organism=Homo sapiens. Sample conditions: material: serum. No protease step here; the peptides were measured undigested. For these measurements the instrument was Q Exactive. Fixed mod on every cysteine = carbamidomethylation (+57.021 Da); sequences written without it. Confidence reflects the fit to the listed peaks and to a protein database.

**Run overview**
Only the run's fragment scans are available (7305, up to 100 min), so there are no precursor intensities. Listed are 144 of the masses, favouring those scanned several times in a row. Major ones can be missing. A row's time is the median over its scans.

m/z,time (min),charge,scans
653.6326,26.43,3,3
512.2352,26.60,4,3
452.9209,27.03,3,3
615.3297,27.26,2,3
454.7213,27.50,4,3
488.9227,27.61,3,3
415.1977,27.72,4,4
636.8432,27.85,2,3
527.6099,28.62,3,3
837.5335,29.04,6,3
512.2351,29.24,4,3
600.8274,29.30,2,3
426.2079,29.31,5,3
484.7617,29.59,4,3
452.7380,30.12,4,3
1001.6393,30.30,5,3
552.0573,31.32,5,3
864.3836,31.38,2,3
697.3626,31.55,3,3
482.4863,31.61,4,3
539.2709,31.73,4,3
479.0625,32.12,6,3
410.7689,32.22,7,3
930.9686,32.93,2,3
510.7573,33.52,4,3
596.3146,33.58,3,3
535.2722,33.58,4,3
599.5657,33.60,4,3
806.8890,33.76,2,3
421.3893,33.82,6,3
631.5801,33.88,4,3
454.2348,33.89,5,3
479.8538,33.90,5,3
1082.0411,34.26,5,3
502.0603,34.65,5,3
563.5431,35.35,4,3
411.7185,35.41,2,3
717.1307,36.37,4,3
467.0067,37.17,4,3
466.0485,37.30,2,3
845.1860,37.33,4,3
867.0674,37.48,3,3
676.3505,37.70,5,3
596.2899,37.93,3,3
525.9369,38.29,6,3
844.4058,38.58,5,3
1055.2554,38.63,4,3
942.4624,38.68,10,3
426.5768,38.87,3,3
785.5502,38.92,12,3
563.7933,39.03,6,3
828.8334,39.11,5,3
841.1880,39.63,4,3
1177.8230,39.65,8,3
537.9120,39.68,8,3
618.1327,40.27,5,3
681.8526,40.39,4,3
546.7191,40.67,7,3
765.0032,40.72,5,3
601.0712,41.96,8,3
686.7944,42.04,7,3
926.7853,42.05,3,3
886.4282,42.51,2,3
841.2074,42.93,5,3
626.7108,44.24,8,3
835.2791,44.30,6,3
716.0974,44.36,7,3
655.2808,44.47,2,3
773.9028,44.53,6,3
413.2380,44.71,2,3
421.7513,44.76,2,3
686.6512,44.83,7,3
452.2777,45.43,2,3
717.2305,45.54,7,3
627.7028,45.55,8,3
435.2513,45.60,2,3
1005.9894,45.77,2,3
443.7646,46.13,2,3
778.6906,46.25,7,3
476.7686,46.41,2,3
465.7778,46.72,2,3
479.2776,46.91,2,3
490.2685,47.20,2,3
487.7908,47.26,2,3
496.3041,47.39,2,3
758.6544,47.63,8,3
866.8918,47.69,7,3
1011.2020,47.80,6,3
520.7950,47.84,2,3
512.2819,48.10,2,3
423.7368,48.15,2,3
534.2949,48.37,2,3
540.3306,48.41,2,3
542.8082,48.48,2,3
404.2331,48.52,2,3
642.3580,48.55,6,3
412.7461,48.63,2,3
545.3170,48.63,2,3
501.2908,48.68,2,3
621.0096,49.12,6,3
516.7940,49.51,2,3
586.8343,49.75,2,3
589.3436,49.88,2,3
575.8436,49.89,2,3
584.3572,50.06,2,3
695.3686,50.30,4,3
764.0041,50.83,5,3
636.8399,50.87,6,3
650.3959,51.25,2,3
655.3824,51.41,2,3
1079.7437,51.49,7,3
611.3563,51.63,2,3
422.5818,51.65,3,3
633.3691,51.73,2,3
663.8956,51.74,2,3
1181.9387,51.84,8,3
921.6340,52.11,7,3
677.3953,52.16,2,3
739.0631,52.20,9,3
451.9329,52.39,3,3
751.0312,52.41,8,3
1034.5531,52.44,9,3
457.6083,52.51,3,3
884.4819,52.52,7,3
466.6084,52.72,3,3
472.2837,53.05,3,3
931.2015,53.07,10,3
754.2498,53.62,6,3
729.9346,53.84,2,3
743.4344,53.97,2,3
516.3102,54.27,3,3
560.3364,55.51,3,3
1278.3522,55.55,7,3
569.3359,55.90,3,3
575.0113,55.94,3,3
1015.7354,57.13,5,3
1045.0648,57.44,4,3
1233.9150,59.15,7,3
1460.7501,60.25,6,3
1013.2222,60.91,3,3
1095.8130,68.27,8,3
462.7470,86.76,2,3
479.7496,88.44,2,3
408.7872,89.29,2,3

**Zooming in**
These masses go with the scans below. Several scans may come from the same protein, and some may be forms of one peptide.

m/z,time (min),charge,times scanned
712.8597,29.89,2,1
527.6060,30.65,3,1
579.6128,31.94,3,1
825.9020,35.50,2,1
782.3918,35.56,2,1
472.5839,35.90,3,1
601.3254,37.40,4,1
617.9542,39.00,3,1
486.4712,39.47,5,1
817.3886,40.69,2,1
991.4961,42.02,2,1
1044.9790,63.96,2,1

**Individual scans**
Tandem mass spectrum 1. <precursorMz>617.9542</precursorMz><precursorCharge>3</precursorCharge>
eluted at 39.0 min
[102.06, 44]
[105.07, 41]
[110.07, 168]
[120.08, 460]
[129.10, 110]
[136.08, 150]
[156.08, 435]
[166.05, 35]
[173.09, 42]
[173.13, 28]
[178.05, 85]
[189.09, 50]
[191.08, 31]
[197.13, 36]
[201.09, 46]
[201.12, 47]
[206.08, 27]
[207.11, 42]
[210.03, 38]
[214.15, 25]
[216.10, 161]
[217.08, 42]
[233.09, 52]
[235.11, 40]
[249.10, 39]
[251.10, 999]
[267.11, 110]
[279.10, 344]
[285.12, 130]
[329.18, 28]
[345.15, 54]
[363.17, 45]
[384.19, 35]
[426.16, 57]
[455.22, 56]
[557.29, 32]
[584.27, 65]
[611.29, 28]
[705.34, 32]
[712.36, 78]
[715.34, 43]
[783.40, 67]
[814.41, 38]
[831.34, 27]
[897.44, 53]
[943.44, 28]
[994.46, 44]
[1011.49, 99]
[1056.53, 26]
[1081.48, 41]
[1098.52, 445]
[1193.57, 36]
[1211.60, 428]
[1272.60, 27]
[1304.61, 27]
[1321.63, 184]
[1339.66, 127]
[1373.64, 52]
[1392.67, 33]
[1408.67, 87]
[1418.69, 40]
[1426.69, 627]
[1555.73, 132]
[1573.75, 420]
Potential peptides: {"DYFSQLSNNAKEAVEH": "confident"}
From: Apolipoprotein A-IV (APOA4, P06727)
Fragment ions:
[102.06, 44] [Imm-E]
[105.07, 41] [?]
[110.07, 168] [Imm-H]
[120.08, 460] [Imm-F]
[129.10, 110] [?]
[136.08, 150] [Imm-Y]
[156.08, 435] [y1]
[166.05, 35] [?]
[173.09, 42] [int. EA-CO]
[173.13, 28] [int. LS-CO]
[178.05, 85] [?]
[189.09, 50] [?]
[191.08, 31] [?]
[197.13, 36] [?]
[201.09, 46] [int. EA]
[201.12, 47] [int. LS]
[206.08, 27] [?]
[207.11, 42] [int. FS-CO]
[210.03, 38] [?]
[214.15, 25] [?]
[216.10, 161] [int. SQ]
[217.08, 42] [?]
[233.09, 52] [?]
[235.11, 40] [int. FS]
[249.10, 39] [?]
[251.10, 999] [a2]
[267.11, 110] [y2-H2O]
[279.10, 344] [b2]
[285.12, 130] [y2]
[329.18, 28] [int. SQL]
[345.15, 54] [int. FSQ-H2O]
[363.17, 45] [int. FSQ]
[384.19, 35] [y3]
[426.16, 57] [b3]
[455.22, 56] [y4]
[557.29, 32] [?]
[584.27, 65] [y5]
[611.29, 28] [?]
[705.34, 32] [y13-NH3++]
[712.36, 78] [y6]
[715.34, 43] [?]
[783.40, 67] [y7]
[814.41, 38] [?]
[831.34, 27] [?]
[897.44, 53] [y8]
[943.44, 28] [?]
[994.46, 44] [y9-NH3]
[1011.49, 99] [y9]
[1056.53, 26] [?]
[1081.48, 41] [y10-NH3]
[1098.52, 445] [y10]
[1193.57, 36] [y11-H2O]
[1211.60, 428] [y11]
[1272.60, 27] [?]
[1304.61, 27] [?]
[1321.63, 184] [y12-H2O]
[1339.66, 127] [y12]
[1373.64, 52] [?]
[1392.67, 33] [?]
[1408.67, 87] [y13-H2O]
[1418.69, 40] [?]
[1426.69, 627] [y13]
[1555.73, 132] [y14-H2O]
[1573.75, 420] [y14]

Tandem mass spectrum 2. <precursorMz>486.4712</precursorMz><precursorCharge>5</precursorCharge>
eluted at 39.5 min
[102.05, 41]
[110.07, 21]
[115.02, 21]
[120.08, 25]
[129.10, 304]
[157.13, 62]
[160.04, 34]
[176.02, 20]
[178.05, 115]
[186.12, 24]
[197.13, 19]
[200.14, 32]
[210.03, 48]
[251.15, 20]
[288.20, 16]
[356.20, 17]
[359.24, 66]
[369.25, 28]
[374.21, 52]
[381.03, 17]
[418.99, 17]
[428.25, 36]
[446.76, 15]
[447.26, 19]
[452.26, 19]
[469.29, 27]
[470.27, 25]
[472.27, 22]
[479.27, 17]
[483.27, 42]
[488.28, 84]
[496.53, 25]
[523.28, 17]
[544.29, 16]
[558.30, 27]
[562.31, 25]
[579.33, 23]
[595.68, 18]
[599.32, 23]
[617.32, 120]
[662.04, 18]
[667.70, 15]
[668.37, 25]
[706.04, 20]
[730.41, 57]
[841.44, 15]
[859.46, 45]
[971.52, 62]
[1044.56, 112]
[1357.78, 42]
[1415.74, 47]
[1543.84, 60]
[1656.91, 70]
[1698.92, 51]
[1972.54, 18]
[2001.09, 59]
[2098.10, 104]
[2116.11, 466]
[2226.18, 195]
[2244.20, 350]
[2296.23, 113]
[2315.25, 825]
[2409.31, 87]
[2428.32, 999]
Potential peptides: {"LAKDSEKLKEEIGKELEELRA": "confident"}
From: Apolipoprotein A-IV (APOA4, P06727)
Fragment ions:
[102.05, 41] [Imm-E]
[110.07, 21] [?]
[115.02, 21] [?]
[120.08, 25] [?]
[129.10, 304] [?]
[157.13, 62] [a2]
[160.04, 34] [?]
[176.02, 20] [?]
[178.05, 115] [?]
[186.12, 24] [int. GK]
[197.13, 19] [?]
[200.14, 32] [int. AK]
[210.03, 48] [?]
[251.15, 20] [?]
[288.20, 16] [?]
[356.20, 17] [?]
[359.24, 66] [y3]
[369.25, 28] [?]
[374.21, 52] [?]
[381.03, 17] [?]
[418.99, 17] [?]
[428.25, 36] [b4]
[446.76, 15] [?]
[447.26, 19] [?]
[452.26, 19] [?]
[469.29, 27] [?]
[470.27, 25] [y4-H2O]
[472.27, 22] [?]
[479.27, 17] [?]
[483.27, 42] [?]
[488.28, 84] [y4]
[496.53, 25] [?]
[523.28, 17] [?]
[544.29, 16] [?]
[558.30, 27] [?]
[562.31, 25] [?]
[579.33, 23] [y10++]
[595.68, 18] [y15+++]
[599.32, 23] [y5-H2O]
[617.32, 120] [y5]
[662.04, 18] [?]
[667.70, 15] [y17+++]
[668.37, 25] [?]
[706.04, 20] [y18+++]
[730.41, 57] [y6]
[841.44, 15] [y7-H2O]
[859.46, 45] [y7]
[971.52, 62] [?]
[1044.56, 112] [y9]
[1357.78, 42] [?]
[1415.74, 47] [y12]
[1543.84, 60] [y13]
[1656.91, 70] [y14]
[1698.92, 51] [b15]
[1972.54, 18] [?]
[2001.09, 59] [y17]
[2098.10, 104] [y18-H2O]
[2116.11, 466] [y18]
[2226.18, 195] [y19-H2O]
[2244.20, 350] [y19]
[2296.23, 113] [?]
[2315.25, 825] [y20]
[2409.31, 87] [?]
[2428.32, 999] [precursor]

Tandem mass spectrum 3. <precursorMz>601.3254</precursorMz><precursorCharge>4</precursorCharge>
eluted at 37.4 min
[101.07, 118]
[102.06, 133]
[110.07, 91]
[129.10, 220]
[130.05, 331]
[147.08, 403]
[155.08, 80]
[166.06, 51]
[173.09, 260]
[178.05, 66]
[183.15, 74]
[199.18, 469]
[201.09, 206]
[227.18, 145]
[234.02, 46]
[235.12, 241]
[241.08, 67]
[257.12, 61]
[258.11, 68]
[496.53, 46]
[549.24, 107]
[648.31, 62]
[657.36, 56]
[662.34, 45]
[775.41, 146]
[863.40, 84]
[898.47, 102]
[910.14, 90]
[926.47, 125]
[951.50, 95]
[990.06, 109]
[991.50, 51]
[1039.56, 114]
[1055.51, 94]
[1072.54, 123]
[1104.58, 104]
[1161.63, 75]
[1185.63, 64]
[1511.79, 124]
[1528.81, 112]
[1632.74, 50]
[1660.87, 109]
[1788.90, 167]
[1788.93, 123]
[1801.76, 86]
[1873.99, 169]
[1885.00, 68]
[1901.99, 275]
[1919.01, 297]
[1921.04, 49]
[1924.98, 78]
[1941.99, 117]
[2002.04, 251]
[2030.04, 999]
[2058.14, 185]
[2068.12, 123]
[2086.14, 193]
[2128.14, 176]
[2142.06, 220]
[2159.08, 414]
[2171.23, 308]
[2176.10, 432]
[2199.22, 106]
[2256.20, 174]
Potential peptides: {"LLPHANEVSQKIGDNLRELQQ": "probable"}
From: Apolipoprotein A-IV (APOA4, P06727)
Fragment ions:
[101.07, 118] [?]
[102.06, 133] [Imm-E]
[110.07, 91] [Imm-H]
[129.10, 220] [?]
[130.05, 331] [y1-NH3]
[147.08, 403] [y1]
[155.08, 80] [?]
[166.06, 51] [?]
[173.09, 260] [?]
[178.05, 66] [?]
[183.15, 74] [?]
[199.18, 469] [a2]
[201.09, 206] [?]
[227.18, 145] [b2]
[234.02, 46] [?]
[235.12, 241] [?]
[241.08, 67] [?]
[257.12, 61] [y2-H2O]
[258.11, 68] [y2-NH3]
[496.53, 46] [?]
[549.24, 107] [int. PHANE]
[648.31, 62] [int. PHANEV]
[657.36, 56] [y11++]
[662.34, 45] [?]
[775.41, 146] [b7]
[863.40, 84] [?]
[898.47, 102] [?]
[910.14, 90] [?]
[926.47, 125] [?]
[951.50, 95] [?]
[990.06, 109] [?]
[991.50, 51] [?]
[1039.56, 114] [?]
[1055.51, 94] [y9-NH3]
[1072.54, 123] [y9]
[1104.58, 104] [?]
[1161.63, 75] [?]
[1185.63, 64] [y10]
[1511.79, 124] [y13-NH3]
[1528.81, 112] [y13]
[1632.74, 50] [?]
[1660.87, 109] [?]
[1788.90, 167] [?]
[1788.93, 123] [?]
[1801.76, 86] [?]
[1873.99, 169] [?]
[1885.00, 68] [?]
[1901.99, 275] [?]
[1919.01, 297] [?]
[1921.04, 49] [?]
[1924.98, 78] [y17-NH3]
[1941.99, 117] [y17]
[2002.04, 251] [?]
[2030.04, 999] [?]
[2058.14, 185] [?]
[2068.12, 123] [?]
[2086.14, 193] [?]
[2128.14, 176] [b19]
[2142.06, 220] [?]
[2159.08, 414] [y19-NH3]
[2171.23, 308] [?]
[2176.10, 432] [y19]
[2199.22, 106] [?]
[2256.20, 174] [b20]

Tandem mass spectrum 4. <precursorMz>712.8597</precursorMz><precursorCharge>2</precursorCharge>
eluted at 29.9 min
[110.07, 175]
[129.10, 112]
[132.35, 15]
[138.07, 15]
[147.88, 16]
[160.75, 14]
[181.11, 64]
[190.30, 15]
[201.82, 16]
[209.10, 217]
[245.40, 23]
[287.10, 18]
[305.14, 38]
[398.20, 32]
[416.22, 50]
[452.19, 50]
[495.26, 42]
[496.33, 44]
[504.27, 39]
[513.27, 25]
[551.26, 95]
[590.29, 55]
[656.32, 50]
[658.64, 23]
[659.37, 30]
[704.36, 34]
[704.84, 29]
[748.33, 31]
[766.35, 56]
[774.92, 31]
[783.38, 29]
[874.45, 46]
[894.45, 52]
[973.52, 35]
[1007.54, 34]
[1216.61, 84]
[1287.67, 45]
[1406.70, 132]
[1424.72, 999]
Potential peptides: {"HANEVSQKIGDNL": "confident"}
From: Apolipoprotein A-IV (APOA4, P06727)
Fragment ions:
[110.07, 175] [Imm-H]
[129.10, 112] [?]
[132.35, 15] [?]
[138.07, 15] [?]
[147.88, 16] [?]
[160.75, 14] [?]
[181.11, 64] [a2]
[190.30, 15] [?]
[201.82, 16] [?]
[209.10, 217] [b2]
[245.40, 23] [?]
[287.10, 18] [int. GDN]
[305.14, 38] [b3-H2O]
[398.20, 32] [?]
[416.22, 50] [?]
[452.19, 50] [b4]
[495.26, 42] [b9-H2O++]
[496.33, 44] [?]
[504.27, 39] [b9++]
[513.27, 25] [y5-H2O]
[551.26, 95] [b5]
[590.29, 55] [b11++]
[656.32, 50] [?]
[658.64, 23] [?]
[659.37, 30] [y6]
[704.36, 34] [precursor-NH3++]
[704.84, 29] [?]
[748.33, 31] [b7-H2O]
[766.35, 56] [b7]
[774.92, 31] [?]
[783.38, 29] [?]
[874.45, 46] [y8]
[894.45, 52] [b8]
[973.52, 35] [y9]
[1007.54, 34] [b9]
[1216.61, 84] [y11]
[1287.67, 45] [y12]
[1406.70, 132] [?]
[1424.72, 999] [precursor]

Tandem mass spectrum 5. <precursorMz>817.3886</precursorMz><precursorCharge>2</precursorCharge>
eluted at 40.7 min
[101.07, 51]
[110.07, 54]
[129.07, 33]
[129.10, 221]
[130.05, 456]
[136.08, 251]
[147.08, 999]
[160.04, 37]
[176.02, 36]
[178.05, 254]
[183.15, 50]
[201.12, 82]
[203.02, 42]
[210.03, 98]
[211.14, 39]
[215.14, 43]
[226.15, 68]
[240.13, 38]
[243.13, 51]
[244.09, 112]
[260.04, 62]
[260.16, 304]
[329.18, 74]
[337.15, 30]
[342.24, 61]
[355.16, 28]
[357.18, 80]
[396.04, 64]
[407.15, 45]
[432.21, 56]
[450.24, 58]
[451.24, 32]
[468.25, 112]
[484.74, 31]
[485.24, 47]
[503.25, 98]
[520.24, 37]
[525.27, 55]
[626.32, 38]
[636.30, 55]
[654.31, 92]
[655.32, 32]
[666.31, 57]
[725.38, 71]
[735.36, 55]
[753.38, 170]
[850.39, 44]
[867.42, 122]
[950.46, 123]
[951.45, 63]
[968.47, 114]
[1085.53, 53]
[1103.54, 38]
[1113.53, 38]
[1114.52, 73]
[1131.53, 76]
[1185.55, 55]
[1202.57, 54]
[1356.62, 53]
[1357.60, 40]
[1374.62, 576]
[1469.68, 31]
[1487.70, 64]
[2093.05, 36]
Potential peptides: {"[-17.0265]-QDKLGEVNTYAGDLQ": "confident"}
From: Apolipoprotein A-IV (APOA4, P06727)
Fragment ions:
[101.07, 51] [?]
[110.07, 54] [?]
[129.07, 33] [y1-H2O]
[129.10, 221] [?]
[130.05, 456] [y1-NH3]
[136.08, 251] [Imm-Y]
[147.08, 999] [y1]
[160.04, 37] [?]
[176.02, 36] [?]
[178.05, 254] [?]
[183.15, 50] [?]
[201.12, 82] [?]
[203.02, 42] [?]
[210.03, 98] [?]
[211.14, 39] [?]
[215.14, 43] [?]
[226.15, 68] [?]
[240.13, 38] [?]
[243.13, 51] [y2-NH3]
[244.09, 112] [int. AGD]
[260.04, 62] [?]
[260.16, 304] [y2]
[329.18, 74] [?]
[337.15, 30] [b3-H2O]
[342.24, 61] [?]
[355.16, 28] [b3]
[357.18, 80] [y3-H2O]
[396.04, 64] [?]
[407.15, 45] [int. YAGD]
[432.21, 56] [y4]
[450.24, 58] [?]
[451.24, 32] [?]
[468.25, 112] [b4]
[484.74, 31] [b9++]
[485.24, 47] [y5-H2O]
[503.25, 98] [y5]
[520.24, 37] [?]
[525.27, 55] [b5]
[626.32, 38] [a6]
[636.30, 55] [b6-H2O]
[654.31, 92] [b6]
[655.32, 32] [?]
[666.31, 57] [y6]
[725.38, 71] [a7]
[735.36, 55] [b7-H2O]
[753.38, 170] [b7]
[850.39, 44] [b8-NH3]
[867.42, 122] [b8]
[950.46, 123] [b9-H2O]
[951.45, 63] [b9-NH3]
[968.47, 114] [b9]
[1085.53, 53] [?]
[1103.54, 38] [a10]
[1113.53, 38] [b10-H2O]
[1114.52, 73] [?]
[1131.53, 76] [b10]
[1185.55, 55] [b11-NH3]
[1202.57, 54] [b11]
[1356.62, 53] [?]
[1357.60, 40] [?]
[1374.62, 576] [b13]
[1469.68, 31] [b14-H2O]
[1487.70, 64] [b14]
[2093.05, 36] [?]

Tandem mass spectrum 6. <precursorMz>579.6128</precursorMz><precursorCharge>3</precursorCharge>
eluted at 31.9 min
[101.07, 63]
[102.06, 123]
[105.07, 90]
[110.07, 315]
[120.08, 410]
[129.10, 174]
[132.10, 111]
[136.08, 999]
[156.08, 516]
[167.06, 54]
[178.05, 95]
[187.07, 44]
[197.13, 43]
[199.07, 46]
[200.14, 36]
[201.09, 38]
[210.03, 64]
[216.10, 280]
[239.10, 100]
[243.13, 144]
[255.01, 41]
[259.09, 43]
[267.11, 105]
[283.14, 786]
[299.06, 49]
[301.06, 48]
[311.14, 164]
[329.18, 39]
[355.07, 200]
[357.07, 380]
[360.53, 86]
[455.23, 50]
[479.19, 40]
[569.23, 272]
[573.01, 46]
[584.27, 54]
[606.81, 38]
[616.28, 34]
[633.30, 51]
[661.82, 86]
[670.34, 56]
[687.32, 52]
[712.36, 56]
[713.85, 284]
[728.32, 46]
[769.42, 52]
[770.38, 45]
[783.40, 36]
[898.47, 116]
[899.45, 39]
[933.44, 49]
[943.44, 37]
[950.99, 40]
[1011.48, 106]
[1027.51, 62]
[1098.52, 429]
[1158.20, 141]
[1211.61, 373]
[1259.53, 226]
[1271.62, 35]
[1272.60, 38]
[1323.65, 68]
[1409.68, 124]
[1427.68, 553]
Compared with scan 1, the neutral mass is about 115.02 Da lighter. Shared peaks include scan 1's y1, y4, y5, y6, y7, y9, y10 and y11. Shifted by that mass: that scan's b3 to 311.14 (b2 here).
Potential peptides: {"YFSQLSNNAKEAVEH": "confident"}
From: Apolipoprotein A-IV (APOA4, P06727)
Fragment ions:
[101.07, 63] [Imm-Q]
[102.06, 123] [Imm-E]
[105.07, 90] [?]
[110.07, 315] [Imm-H]
[120.08, 410] [Imm-F]
[129.10, 174] [?]
[132.10, 111] [?]
[136.08, 999] [Imm-Y]
[156.08, 516] [y1]
[167.06, 54] [?]
[178.05, 95] [?]
[187.07, 44] [?]
[197.13, 43] [?]
[199.07, 46] [?]
[200.14, 36] [int. AK]
[201.09, 38] [int. EA]
[210.03, 64] [?]
[216.10, 280] [int. SQ]
[239.10, 100] [?]
[243.13, 144] [?]
[255.01, 41] [?]
[259.09, 43] [?]
[267.11, 105] [y2-H2O]
[283.14, 786] [a2]
[299.06, 49] [?]
[301.06, 48] [?]
[311.14, 164] [b2]
[329.18, 39] [int. SQL]
[355.07, 200] [?]
[357.07, 380] [?]
[360.53, 86] [?]
[455.23, 50] [y4]
[479.19, 40] [?]
[569.23, 272] [?]
[573.01, 46] [?]
[584.27, 54] [y5]
[606.81, 38] [?]
[616.28, 34] [?]
[633.30, 51] [b11-NH3++]
[661.82, 86] [y12-NH3++]
[670.34, 56] [y12++]
[687.32, 52] [?]
[712.36, 56] [y6]
[713.85, 284] [y13++]
[728.32, 46] [?]
[769.42, 52] [?]
[770.38, 45] [?]
[783.40, 36] [y7]
[898.47, 116] [?]
[899.45, 39] [?]
[933.44, 49] [?]
[943.44, 37] [?]
[950.99, 40] [?]
[1011.48, 106] [y9]
[1027.51, 62] [?]
[1098.52, 429] [y10]
[1158.20, 141] [?]
[1211.61, 373] [y11]
[1259.53, 226] [?]
[1271.62, 35] [?]
[1272.60, 38] [?]
[1323.65, 68] [?]
[1409.68, 124] [y13-NH3]
[1427.68, 553] [?]

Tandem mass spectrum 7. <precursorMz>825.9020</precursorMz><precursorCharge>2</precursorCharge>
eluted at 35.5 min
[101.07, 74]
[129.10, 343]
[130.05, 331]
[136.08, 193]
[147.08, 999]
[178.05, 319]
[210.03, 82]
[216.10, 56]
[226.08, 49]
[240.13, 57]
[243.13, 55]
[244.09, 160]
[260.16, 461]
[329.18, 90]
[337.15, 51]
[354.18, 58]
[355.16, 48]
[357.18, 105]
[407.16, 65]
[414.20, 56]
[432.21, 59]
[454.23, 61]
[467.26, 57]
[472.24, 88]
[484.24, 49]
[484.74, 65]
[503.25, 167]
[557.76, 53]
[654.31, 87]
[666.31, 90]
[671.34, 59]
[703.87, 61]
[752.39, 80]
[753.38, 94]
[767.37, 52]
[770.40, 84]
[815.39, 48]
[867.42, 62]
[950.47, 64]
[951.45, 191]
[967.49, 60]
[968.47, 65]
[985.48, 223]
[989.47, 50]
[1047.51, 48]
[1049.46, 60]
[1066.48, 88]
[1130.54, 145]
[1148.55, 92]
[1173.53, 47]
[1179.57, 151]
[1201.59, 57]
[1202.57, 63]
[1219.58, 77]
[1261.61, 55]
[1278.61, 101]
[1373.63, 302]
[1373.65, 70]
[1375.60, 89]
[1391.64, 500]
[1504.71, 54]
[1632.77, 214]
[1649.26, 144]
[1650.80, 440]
Compared with scan 5, this peptide measures about 17.03 Da heavier. Recurring here: scan 5's y1, y2, y4, y5 and y6. Moved by the same mass: scan 5's b6 to 671.34, b7 to 770.40, b9 to 985.48, b10 to 1148.55, b11 to 1219.58.
Potential peptides: {"QDKLGEVNTYAGDLQ": "confident"}
From: Apolipoprotein A-IV (APOA4, P06727)
Fragment ions:
[101.07, 74] [a1]
[129.10, 343] [?]
[130.05, 331] [y1-NH3]
[136.08, 193] [Imm-Y]
[147.08, 999] [y1]
[178.05, 319] [?]
[210.03, 82] [?]
[216.10, 56] [a2]
[226.08, 49] [b2-H2O]
[240.13, 57] [?]
[243.13, 55] [y2-NH3]
[244.09, 160] [b2]
[260.16, 461] [y2]
[329.18, 90] [?]
[337.15, 51] [?]
[354.18, 58] [b3-H2O]
[355.16, 48] [b3-NH3]
[357.18, 105] [y3-H2O]
[407.16, 65] [int. YAGD]
[414.20, 56] [y4-H2O]
[432.21, 59] [y4]
[454.23, 61] [?]
[467.26, 57] [b4-H2O]
[472.24, 88] [?]
[484.24, 49] [b9-H2O++]
[484.74, 65] [b9-NH3++]
[503.25, 167] [y5]
[557.76, 53] [?]
[654.31, 87] [b6-NH3]
[666.31, 90] [y6]
[671.34, 59] [b6]
[703.87, 61] [?]
[752.39, 80] [b7-H2O]
[753.38, 94] [b7-NH3]
[767.37, 52] [y7]
[770.40, 84] [b7]
[815.39, 48] [?]
[867.42, 62] [b8-NH3]
[950.47, 64] [?]
[951.45, 191] [?]
[967.49, 60] [b9-H2O]
[968.47, 65] [b9-NH3]
[985.48, 223] [b9]
[989.47, 50] [?]
[1047.51, 48] [?]
[1049.46, 60] [?]
[1066.48, 88] [?]
[1130.54, 145] [b10-H2O]
[1148.55, 92] [b10]
[1173.53, 47] [?]
[1179.57, 151] [?]
[1201.59, 57] [b11-H2O]
[1202.57, 63] [b11-NH3]
[1219.58, 77] [b11]
[1261.61, 55] [y12-H2O]
[1278.61, 101] [?]
[1373.63, 302] [b13-H2O]
[1373.65, 70] [?]
[1375.60, 89] [?]
[1391.64, 500] [b13]
[1504.71, 54] [b14]
[1632.77, 214] [?]
[1649.26, 144] [?]
[1650.80, 440] [precursor]

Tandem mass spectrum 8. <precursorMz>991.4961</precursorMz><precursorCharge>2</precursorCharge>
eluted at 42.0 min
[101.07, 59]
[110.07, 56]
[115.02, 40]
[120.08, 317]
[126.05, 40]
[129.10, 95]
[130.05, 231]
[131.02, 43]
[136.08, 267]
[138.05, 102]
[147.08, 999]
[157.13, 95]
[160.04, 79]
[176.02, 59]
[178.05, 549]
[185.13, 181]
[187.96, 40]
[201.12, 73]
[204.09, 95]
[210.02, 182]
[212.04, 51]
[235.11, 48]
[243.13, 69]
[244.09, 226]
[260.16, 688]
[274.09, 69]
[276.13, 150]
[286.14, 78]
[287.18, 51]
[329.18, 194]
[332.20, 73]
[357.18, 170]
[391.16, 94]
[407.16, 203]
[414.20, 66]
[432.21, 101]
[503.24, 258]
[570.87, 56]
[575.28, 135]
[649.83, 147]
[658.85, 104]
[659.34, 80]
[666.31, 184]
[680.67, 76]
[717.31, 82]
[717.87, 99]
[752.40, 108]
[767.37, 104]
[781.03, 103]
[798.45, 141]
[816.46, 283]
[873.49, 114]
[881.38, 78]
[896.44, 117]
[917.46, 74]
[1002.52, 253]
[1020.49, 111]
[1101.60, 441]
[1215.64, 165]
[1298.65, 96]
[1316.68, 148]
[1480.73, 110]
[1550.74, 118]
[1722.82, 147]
Against scan 7, this peptide measures about 331.19 Da heavier. Shared peaks include that scan's y1, y2, y4, y5 and y6. Moved by the same mass: scan 7's b2 to 575.28 (b5 here), b6 to 1002.52 (b9 here), b7 to 1101.60 (b10 here), b9 to 1316.68 (b12 here), b13 to 1722.82 (b16 here).
Potential peptides: {"ALFQDKLGEVNTYAGDLQ": "confident"}
From: Apolipoprotein A-IV (APOA4, P06727)
Fragment ions:
[101.07, 59] [Imm-Q]
[110.07, 56] [?]
[115.02, 40] [?]
[120.08, 317] [Imm-F]
[126.05, 40] [?]
[129.10, 95] [?]
[130.05, 231] [y1-NH3]
[131.02, 43] [?]
[136.08, 267] [Imm-Y]
[138.05, 102] [?]
[147.08, 999] [y1]
[157.13, 95] [a2]
[160.04, 79] [?]
[176.02, 59] [?]
[178.05, 549] [?]
[185.13, 181] [b2]
[187.96, 40] [?]
[201.12, 73] [?]
[204.09, 95] [?]
[210.02, 182] [?]
[212.04, 51] [?]
[235.11, 48] [int. YA]
[243.13, 69] [y2-NH3]
[244.09, 226] [int. QD]
[260.16, 688] [y2]
[274.09, 69] [?]
[276.13, 150] [int. FQ]
[286.14, 78] [int. GEV]
[287.18, 51] [?]
[329.18, 194] [?]
[332.20, 73] [b3]
[357.18, 170] [y3-H2O]
[391.16, 94] [int. FQD]
[407.16, 203] [int. YAGD]
[414.20, 66] [y4-H2O]
[432.21, 101] [y4]
[503.24, 258] [y5]
[570.87, 56] [?]
[575.28, 135] [b5]
[649.83, 147] [b12-H2O++]
[658.85, 104] [b12++]
[659.34, 80] [?]
[666.31, 184] [y6]
[680.67, 76] [?]
[717.31, 82] [?]
[717.87, 99] [?]
[752.40, 108] [?]
[767.37, 104] [?]
[781.03, 103] [?]
[798.45, 141] [b7-H2O]
[816.46, 283] [b7]
[873.49, 114] [b8]
[881.38, 78] [?]
[896.44, 117] [?]
[917.46, 74] [?]
[1002.52, 253] [b9]
[1020.49, 111] [?]
[1101.60, 441] [b10]
[1215.64, 165] [b11]
[1298.65, 96] [?]
[1316.68, 148] [b12]
[1480.73, 110] [?]
[1550.74, 118] [?]
[1722.82, 147] [b16]

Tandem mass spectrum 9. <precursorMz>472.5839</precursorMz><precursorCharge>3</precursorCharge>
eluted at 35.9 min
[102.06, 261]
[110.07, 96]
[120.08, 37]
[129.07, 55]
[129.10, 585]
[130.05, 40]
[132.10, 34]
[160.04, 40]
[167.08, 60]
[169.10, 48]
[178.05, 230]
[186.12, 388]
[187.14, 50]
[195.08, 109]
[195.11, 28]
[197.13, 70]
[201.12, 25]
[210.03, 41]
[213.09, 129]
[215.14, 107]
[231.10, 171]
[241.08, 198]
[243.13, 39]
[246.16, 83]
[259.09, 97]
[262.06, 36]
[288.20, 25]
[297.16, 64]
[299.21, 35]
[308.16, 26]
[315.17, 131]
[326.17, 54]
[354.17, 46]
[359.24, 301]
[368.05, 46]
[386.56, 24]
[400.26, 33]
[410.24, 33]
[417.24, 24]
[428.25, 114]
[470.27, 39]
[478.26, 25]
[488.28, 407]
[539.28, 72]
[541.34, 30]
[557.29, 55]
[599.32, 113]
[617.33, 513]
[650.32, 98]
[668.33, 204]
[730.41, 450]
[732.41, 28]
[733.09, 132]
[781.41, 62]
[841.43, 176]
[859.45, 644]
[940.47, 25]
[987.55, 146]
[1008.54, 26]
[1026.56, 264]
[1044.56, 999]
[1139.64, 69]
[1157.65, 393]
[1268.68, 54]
Relative to scan 2, the neutral mass is about 1012.59 Da lighter. Recurring here: that scan's y3, y4, y5, y6, y7 and y9.
Potential peptides: {"EEIGKELEELRA": "confident"}
From: Apolipoprotein A-IV (APOA4, P06727)
Fragment ions:
[102.06, 261] [a1]
[110.07, 96] [?]
[120.08, 37] [?]
[129.07, 55] [?]
[129.10, 585] [?]
[130.05, 40] [?]
[132.10, 34] [?]
[160.04, 40] [?]
[167.08, 60] [?]
[169.10, 48] [?]
[178.05, 230] [?]
[186.12, 388] [int. GK]
[187.14, 50] [?]
[195.08, 109] [?]
[195.11, 28] [?]
[197.13, 70] [?]
[201.12, 25] [?]
[210.03, 41] [?]
[213.09, 129] [?]
[215.14, 107] [int. EI-CO]
[231.10, 171] [a2]
[241.08, 198] [b2-H2O]
[243.13, 39] [int. EI]
[246.16, 83] [y2]
[259.09, 97] [b2]
[262.06, 36] [?]
[288.20, 25] [?]
[297.16, 64] [int. GKE-H2O]
[299.21, 35] [int. IGK]
[308.16, 26] [?]
[315.17, 131] [int. GKE]
[326.17, 54] [?]
[354.17, 46] [b3-H2O]
[359.24, 301] [y3]
[368.05, 46] [?]
[386.56, 24] [y10+++]
[400.26, 33] [?]
[410.24, 33] [?]
[417.24, 24] [?]
[428.25, 114] [int. EIGK]
[470.27, 39] [y4-H2O]
[478.26, 25] [?]
[488.28, 407] [y4]
[539.28, 72] [b5-H2O]
[541.34, 30] [?]
[557.29, 55] [b5]
[599.32, 113] [y5-H2O]
[617.33, 513] [y5]
[650.32, 98] [?]
[668.33, 204] [b6-H2O]
[730.41, 450] [y6]
[732.41, 28] [?]
[733.09, 132] [?]
[781.41, 62] [b7-H2O]
[841.43, 176] [y7-H2O]
[859.45, 644] [y7]
[940.47, 25] [?]
[987.55, 146] [y8]
[1008.54, 26] [?]
[1026.56, 264] [y9-H2O]
[1044.56, 999] [y9]
[1139.64, 69] [y10-H2O]
[1157.65, 393] [y10]
[1268.68, 54] [y11-H2O]

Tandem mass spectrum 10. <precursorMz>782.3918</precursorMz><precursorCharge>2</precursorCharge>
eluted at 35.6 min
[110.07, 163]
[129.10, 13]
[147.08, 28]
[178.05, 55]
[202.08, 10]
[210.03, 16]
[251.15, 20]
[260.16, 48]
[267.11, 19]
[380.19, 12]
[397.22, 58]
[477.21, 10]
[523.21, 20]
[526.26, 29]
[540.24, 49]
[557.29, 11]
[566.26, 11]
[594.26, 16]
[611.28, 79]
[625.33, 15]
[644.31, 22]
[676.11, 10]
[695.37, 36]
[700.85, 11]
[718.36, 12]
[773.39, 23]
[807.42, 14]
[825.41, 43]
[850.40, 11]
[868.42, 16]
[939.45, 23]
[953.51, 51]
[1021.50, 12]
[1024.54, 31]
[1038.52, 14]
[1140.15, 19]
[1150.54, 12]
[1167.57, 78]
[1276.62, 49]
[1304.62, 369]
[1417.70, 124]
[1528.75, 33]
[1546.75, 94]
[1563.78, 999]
Potential peptides: {"[-17.0265]-QLSNNAKEAVEHLQ": "confident"}
From: Apolipoprotein A-IV (APOA4, P06727)
Fragment ions:
[110.07, 163] [Imm-H]
[129.10, 13] [?]
[147.08, 28] [y1]
[178.05, 55] [?]
[202.08, 10] [int. SN]
[210.03, 16] [?]
[251.15, 20] [int. HL]
[260.16, 48] [y2]
[267.11, 19] [int. EH]
[380.19, 12] [y3-NH3]
[397.22, 58] [y3]
[477.21, 10] [?]
[523.21, 20] [b5-NH3]
[526.26, 29] [y4]
[540.24, 49] [b5]
[557.29, 11] [?]
[566.26, 11] [?]
[594.26, 16] [b6-NH3]
[611.28, 79] [b6]
[625.33, 15] [y5]
[644.31, 22] [b12-NH3++]
[676.11, 10] [?]
[695.37, 36] [?]
[700.85, 11] [b13-NH3++]
[718.36, 12] [y13-NH3++]
[773.39, 23] [precursor-H2O++]
[807.42, 14] [?]
[825.41, 43] [y7]
[850.40, 11] [b8-H2O]
[868.42, 16] [b8]
[939.45, 23] [b9]
[953.51, 51] [y8]
[1021.50, 12] [b10-NH3]
[1024.54, 31] [y9]
[1038.52, 14] [b10]
[1140.15, 19] [?]
[1150.54, 12] [b11-NH3]
[1167.57, 78] [b11]
[1276.62, 49] [a12]
[1304.62, 369] [b12]
[1417.70, 124] [b13]
[1528.75, 33] [?]
[1546.75, 94] [?]
[1563.78, 999] [precursor]

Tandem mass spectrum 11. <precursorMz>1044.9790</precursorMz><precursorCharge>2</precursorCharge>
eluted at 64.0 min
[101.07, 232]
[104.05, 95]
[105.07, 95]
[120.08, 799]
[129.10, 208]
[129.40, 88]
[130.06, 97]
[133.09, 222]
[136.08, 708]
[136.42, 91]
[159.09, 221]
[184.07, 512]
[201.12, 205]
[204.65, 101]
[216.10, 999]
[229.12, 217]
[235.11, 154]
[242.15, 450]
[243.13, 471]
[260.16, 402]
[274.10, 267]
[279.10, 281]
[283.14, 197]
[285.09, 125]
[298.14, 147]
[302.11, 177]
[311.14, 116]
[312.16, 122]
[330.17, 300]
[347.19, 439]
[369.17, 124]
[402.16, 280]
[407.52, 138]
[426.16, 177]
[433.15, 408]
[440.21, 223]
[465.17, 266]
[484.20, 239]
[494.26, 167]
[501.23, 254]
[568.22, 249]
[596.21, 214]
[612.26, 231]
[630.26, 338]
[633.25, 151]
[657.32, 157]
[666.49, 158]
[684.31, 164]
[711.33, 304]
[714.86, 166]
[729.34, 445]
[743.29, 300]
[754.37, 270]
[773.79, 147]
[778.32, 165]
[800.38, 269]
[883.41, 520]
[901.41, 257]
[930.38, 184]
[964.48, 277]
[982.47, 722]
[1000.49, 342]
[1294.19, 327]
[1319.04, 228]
Potential peptides: {"EVSADQVATVMWDYFSQL": "confident"}
From: Apolipoprotein A-IV (APOA4, P06727)
Fragment ions:
[101.07, 232] [Imm-Q]
[104.05, 95] [Imm-M]
[105.07, 95] [?]
[120.08, 799] [Imm-F]
[129.10, 208] [?]
[129.40, 88] [?]
[130.06, 97] [?]
[133.09, 222] [?]
[136.08, 708] [Imm-Y]
[136.42, 91] [?]
[159.09, 221] [Imm-W]
[184.07, 512] [?]
[201.12, 205] [a2]
[204.65, 101] [?]
[216.10, 999] [int. SQ]
[229.12, 217] [b2]
[235.11, 154] [int. FS]
[242.15, 450] [y2-H2O]
[243.13, 471] [y2-NH3]
[260.16, 402] [y2]
[274.10, 267] [int. SAD]
[279.10, 281] [int. DY]
[283.14, 197] [int. YF-CO]
[285.09, 125] [?]
[298.14, 147] [b3-H2O]
[302.11, 177] [int. WD]
[311.14, 116] [int. YF]
[312.16, 122] [?]
[330.17, 300] [y3-NH3]
[347.19, 439] [y3]
[369.17, 124] [b4-H2O]
[402.16, 280] [int. SADQ]
[407.52, 138] [?]
[426.16, 177] [int. DYF]
[433.15, 408] [int. MWD]
[440.21, 223] [?]
[465.17, 266] [int. WDY]
[484.20, 239] [b5-H2O]
[494.26, 167] [y4]
[501.23, 254] [?]
[568.22, 249] [?]
[596.21, 214] [int. MWDY]
[612.26, 231] [b6-H2O]
[630.26, 338] [b6]
[633.25, 151] [?]
[657.32, 157] [y5]
[666.49, 158] [?]
[684.31, 164] [?]
[711.33, 304] [b7-H2O]
[714.86, 166] [?]
[729.34, 445] [b7]
[743.29, 300] [?]
[754.37, 270] [?]
[773.79, 147] [?]
[778.32, 165] [?]
[800.38, 269] [b8]
[883.41, 520] [b9-H2O]
[901.41, 257] [b9]
[930.38, 184] [?]
[964.48, 277] [?]
[982.47, 722] [b10-H2O]
[1000.49, 342] [b10]
[1294.19, 327] [?]
[1319.04, 228] [?]

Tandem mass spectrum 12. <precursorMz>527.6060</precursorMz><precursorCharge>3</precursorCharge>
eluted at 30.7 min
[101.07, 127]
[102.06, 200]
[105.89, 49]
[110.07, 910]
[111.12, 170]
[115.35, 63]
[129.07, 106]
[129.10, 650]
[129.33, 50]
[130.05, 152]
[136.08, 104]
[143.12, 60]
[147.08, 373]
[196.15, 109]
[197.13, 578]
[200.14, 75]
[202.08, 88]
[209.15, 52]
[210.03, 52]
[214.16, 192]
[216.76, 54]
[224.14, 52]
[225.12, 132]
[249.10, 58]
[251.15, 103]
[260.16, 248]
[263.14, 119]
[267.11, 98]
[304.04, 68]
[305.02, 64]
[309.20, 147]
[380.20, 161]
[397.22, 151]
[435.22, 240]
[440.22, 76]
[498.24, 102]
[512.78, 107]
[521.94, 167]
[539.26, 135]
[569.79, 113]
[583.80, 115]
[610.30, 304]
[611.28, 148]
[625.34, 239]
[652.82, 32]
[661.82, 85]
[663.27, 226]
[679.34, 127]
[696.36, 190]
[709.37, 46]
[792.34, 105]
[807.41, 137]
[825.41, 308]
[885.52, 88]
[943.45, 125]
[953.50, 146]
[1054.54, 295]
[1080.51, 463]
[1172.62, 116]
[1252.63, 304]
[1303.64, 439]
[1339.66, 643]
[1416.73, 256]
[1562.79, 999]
Compared with scan 10, the neutral mass is about 17.03 Da heavier. Recurring here: scan 10's y1, y2, y3, y5, y7 and y8.
Potential peptides: {"QLSNNAKEAVEHLQ": "confident"}
From: Apolipoprotein A-IV (APOA4, P06727)
Fragment ions:
[101.07, 127] [a1]
[102.06, 200] [Imm-E]
[105.89, 49] [?]
[110.07, 910] [Imm-H]
[111.12, 170] [?]
[115.35, 63] [?]
[129.07, 106] [y1-H2O]
[129.10, 650] [?]
[129.33, 50] [?]
[130.05, 152] [y1-NH3]
[136.08, 104] [?]
[143.12, 60] [?]
[147.08, 373] [y1]
[196.15, 109] [?]
[197.13, 578] [?]
[200.14, 75] [int. AK]
[202.08, 88] [int. SN]
[209.15, 52] [?]
[210.03, 52] [?]
[214.16, 192] [a2]
[216.76, 54] [?]
[224.14, 52] [b2-H2O]
[225.12, 132] [b2-NH3]
[249.10, 58] [int. EH-H2O]
[251.15, 103] [int. HL]
[260.16, 248] [y2]
[263.14, 119] [?]
[267.11, 98] [int. EH]
[304.04, 68] [?]
[305.02, 64] [?]
[309.20, 147] [?]
[380.20, 161] [y3-NH3]
[397.22, 151] [y3]
[435.22, 240] [?]
[440.22, 76] [?]
[498.24, 102] [?]
[512.78, 107] [y9++]
[521.94, 167] [precursor-NH3+++]
[539.26, 135] [b5-H2O]
[569.79, 113] [y10++]
[583.80, 115] [b11-H2O++]
[610.30, 304] [b6-H2O]
[611.28, 148] [b6-NH3]
[625.34, 239] [y5]
[652.82, 32] [b12-NH3++]
[661.82, 85] [y12-NH3++]
[663.27, 226] [?]
[679.34, 127] [y6-NH3]
[696.36, 190] [y6]
[709.37, 46] [b13-NH3++]
[792.34, 105] [?]
[807.41, 137] [y7-H2O]
[825.41, 308] [y7]
[885.52, 88] [?]
[943.45, 125] [?]
[953.50, 146] [y8]
[1054.54, 295] [?]
[1080.51, 463] [?]
[1172.62, 116] [?]
[1252.63, 304] [y11]
[1303.64, 439] [b12-H2O]
[1339.66, 643] [y12]
[1416.73, 256] [b13-H2O]
[1562.79, 999] [?]

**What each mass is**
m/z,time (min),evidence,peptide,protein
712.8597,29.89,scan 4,HANEVSQKIGDNL,APOA4
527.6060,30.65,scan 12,QLSNNAKEAVEHLQ,APOA4
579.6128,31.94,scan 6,YFSQLSNNAKEAVEH,APOA4
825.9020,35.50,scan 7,QDKLGEVNTYAGDLQ,APOA4
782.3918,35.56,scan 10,[-17.0265]-QLSNNAKEAVEHLQ,APOA4
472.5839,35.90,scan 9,EEIGKELEELRA,APOA4
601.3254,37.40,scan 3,LLPHANEVSQKIGDNLRELQQ,APOA4
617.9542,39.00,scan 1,DYFSQLSNNAKEAVEH,APOA4
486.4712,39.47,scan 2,LAKDSEKLKEEIGKELEELRA,APOA4
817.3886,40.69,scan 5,[-17.0265]-QDKLGEVNTYAGDLQ,APOA4
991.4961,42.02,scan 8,ALFQDKLGEVNTYAGDLQ,APOA4
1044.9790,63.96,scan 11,EVSADQVATVMWDYFSQL,APOA4

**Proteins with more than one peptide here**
- Scans 1, 2, 3, 4, 5, 6, 7, 8, 9, 10, 11 and 12: 10 peptides of Apolipoprotein A-IV (APOA4, P06727). These scans cover residues 21-50, 60-77, 91-111 and 113-133 of its 396 residues.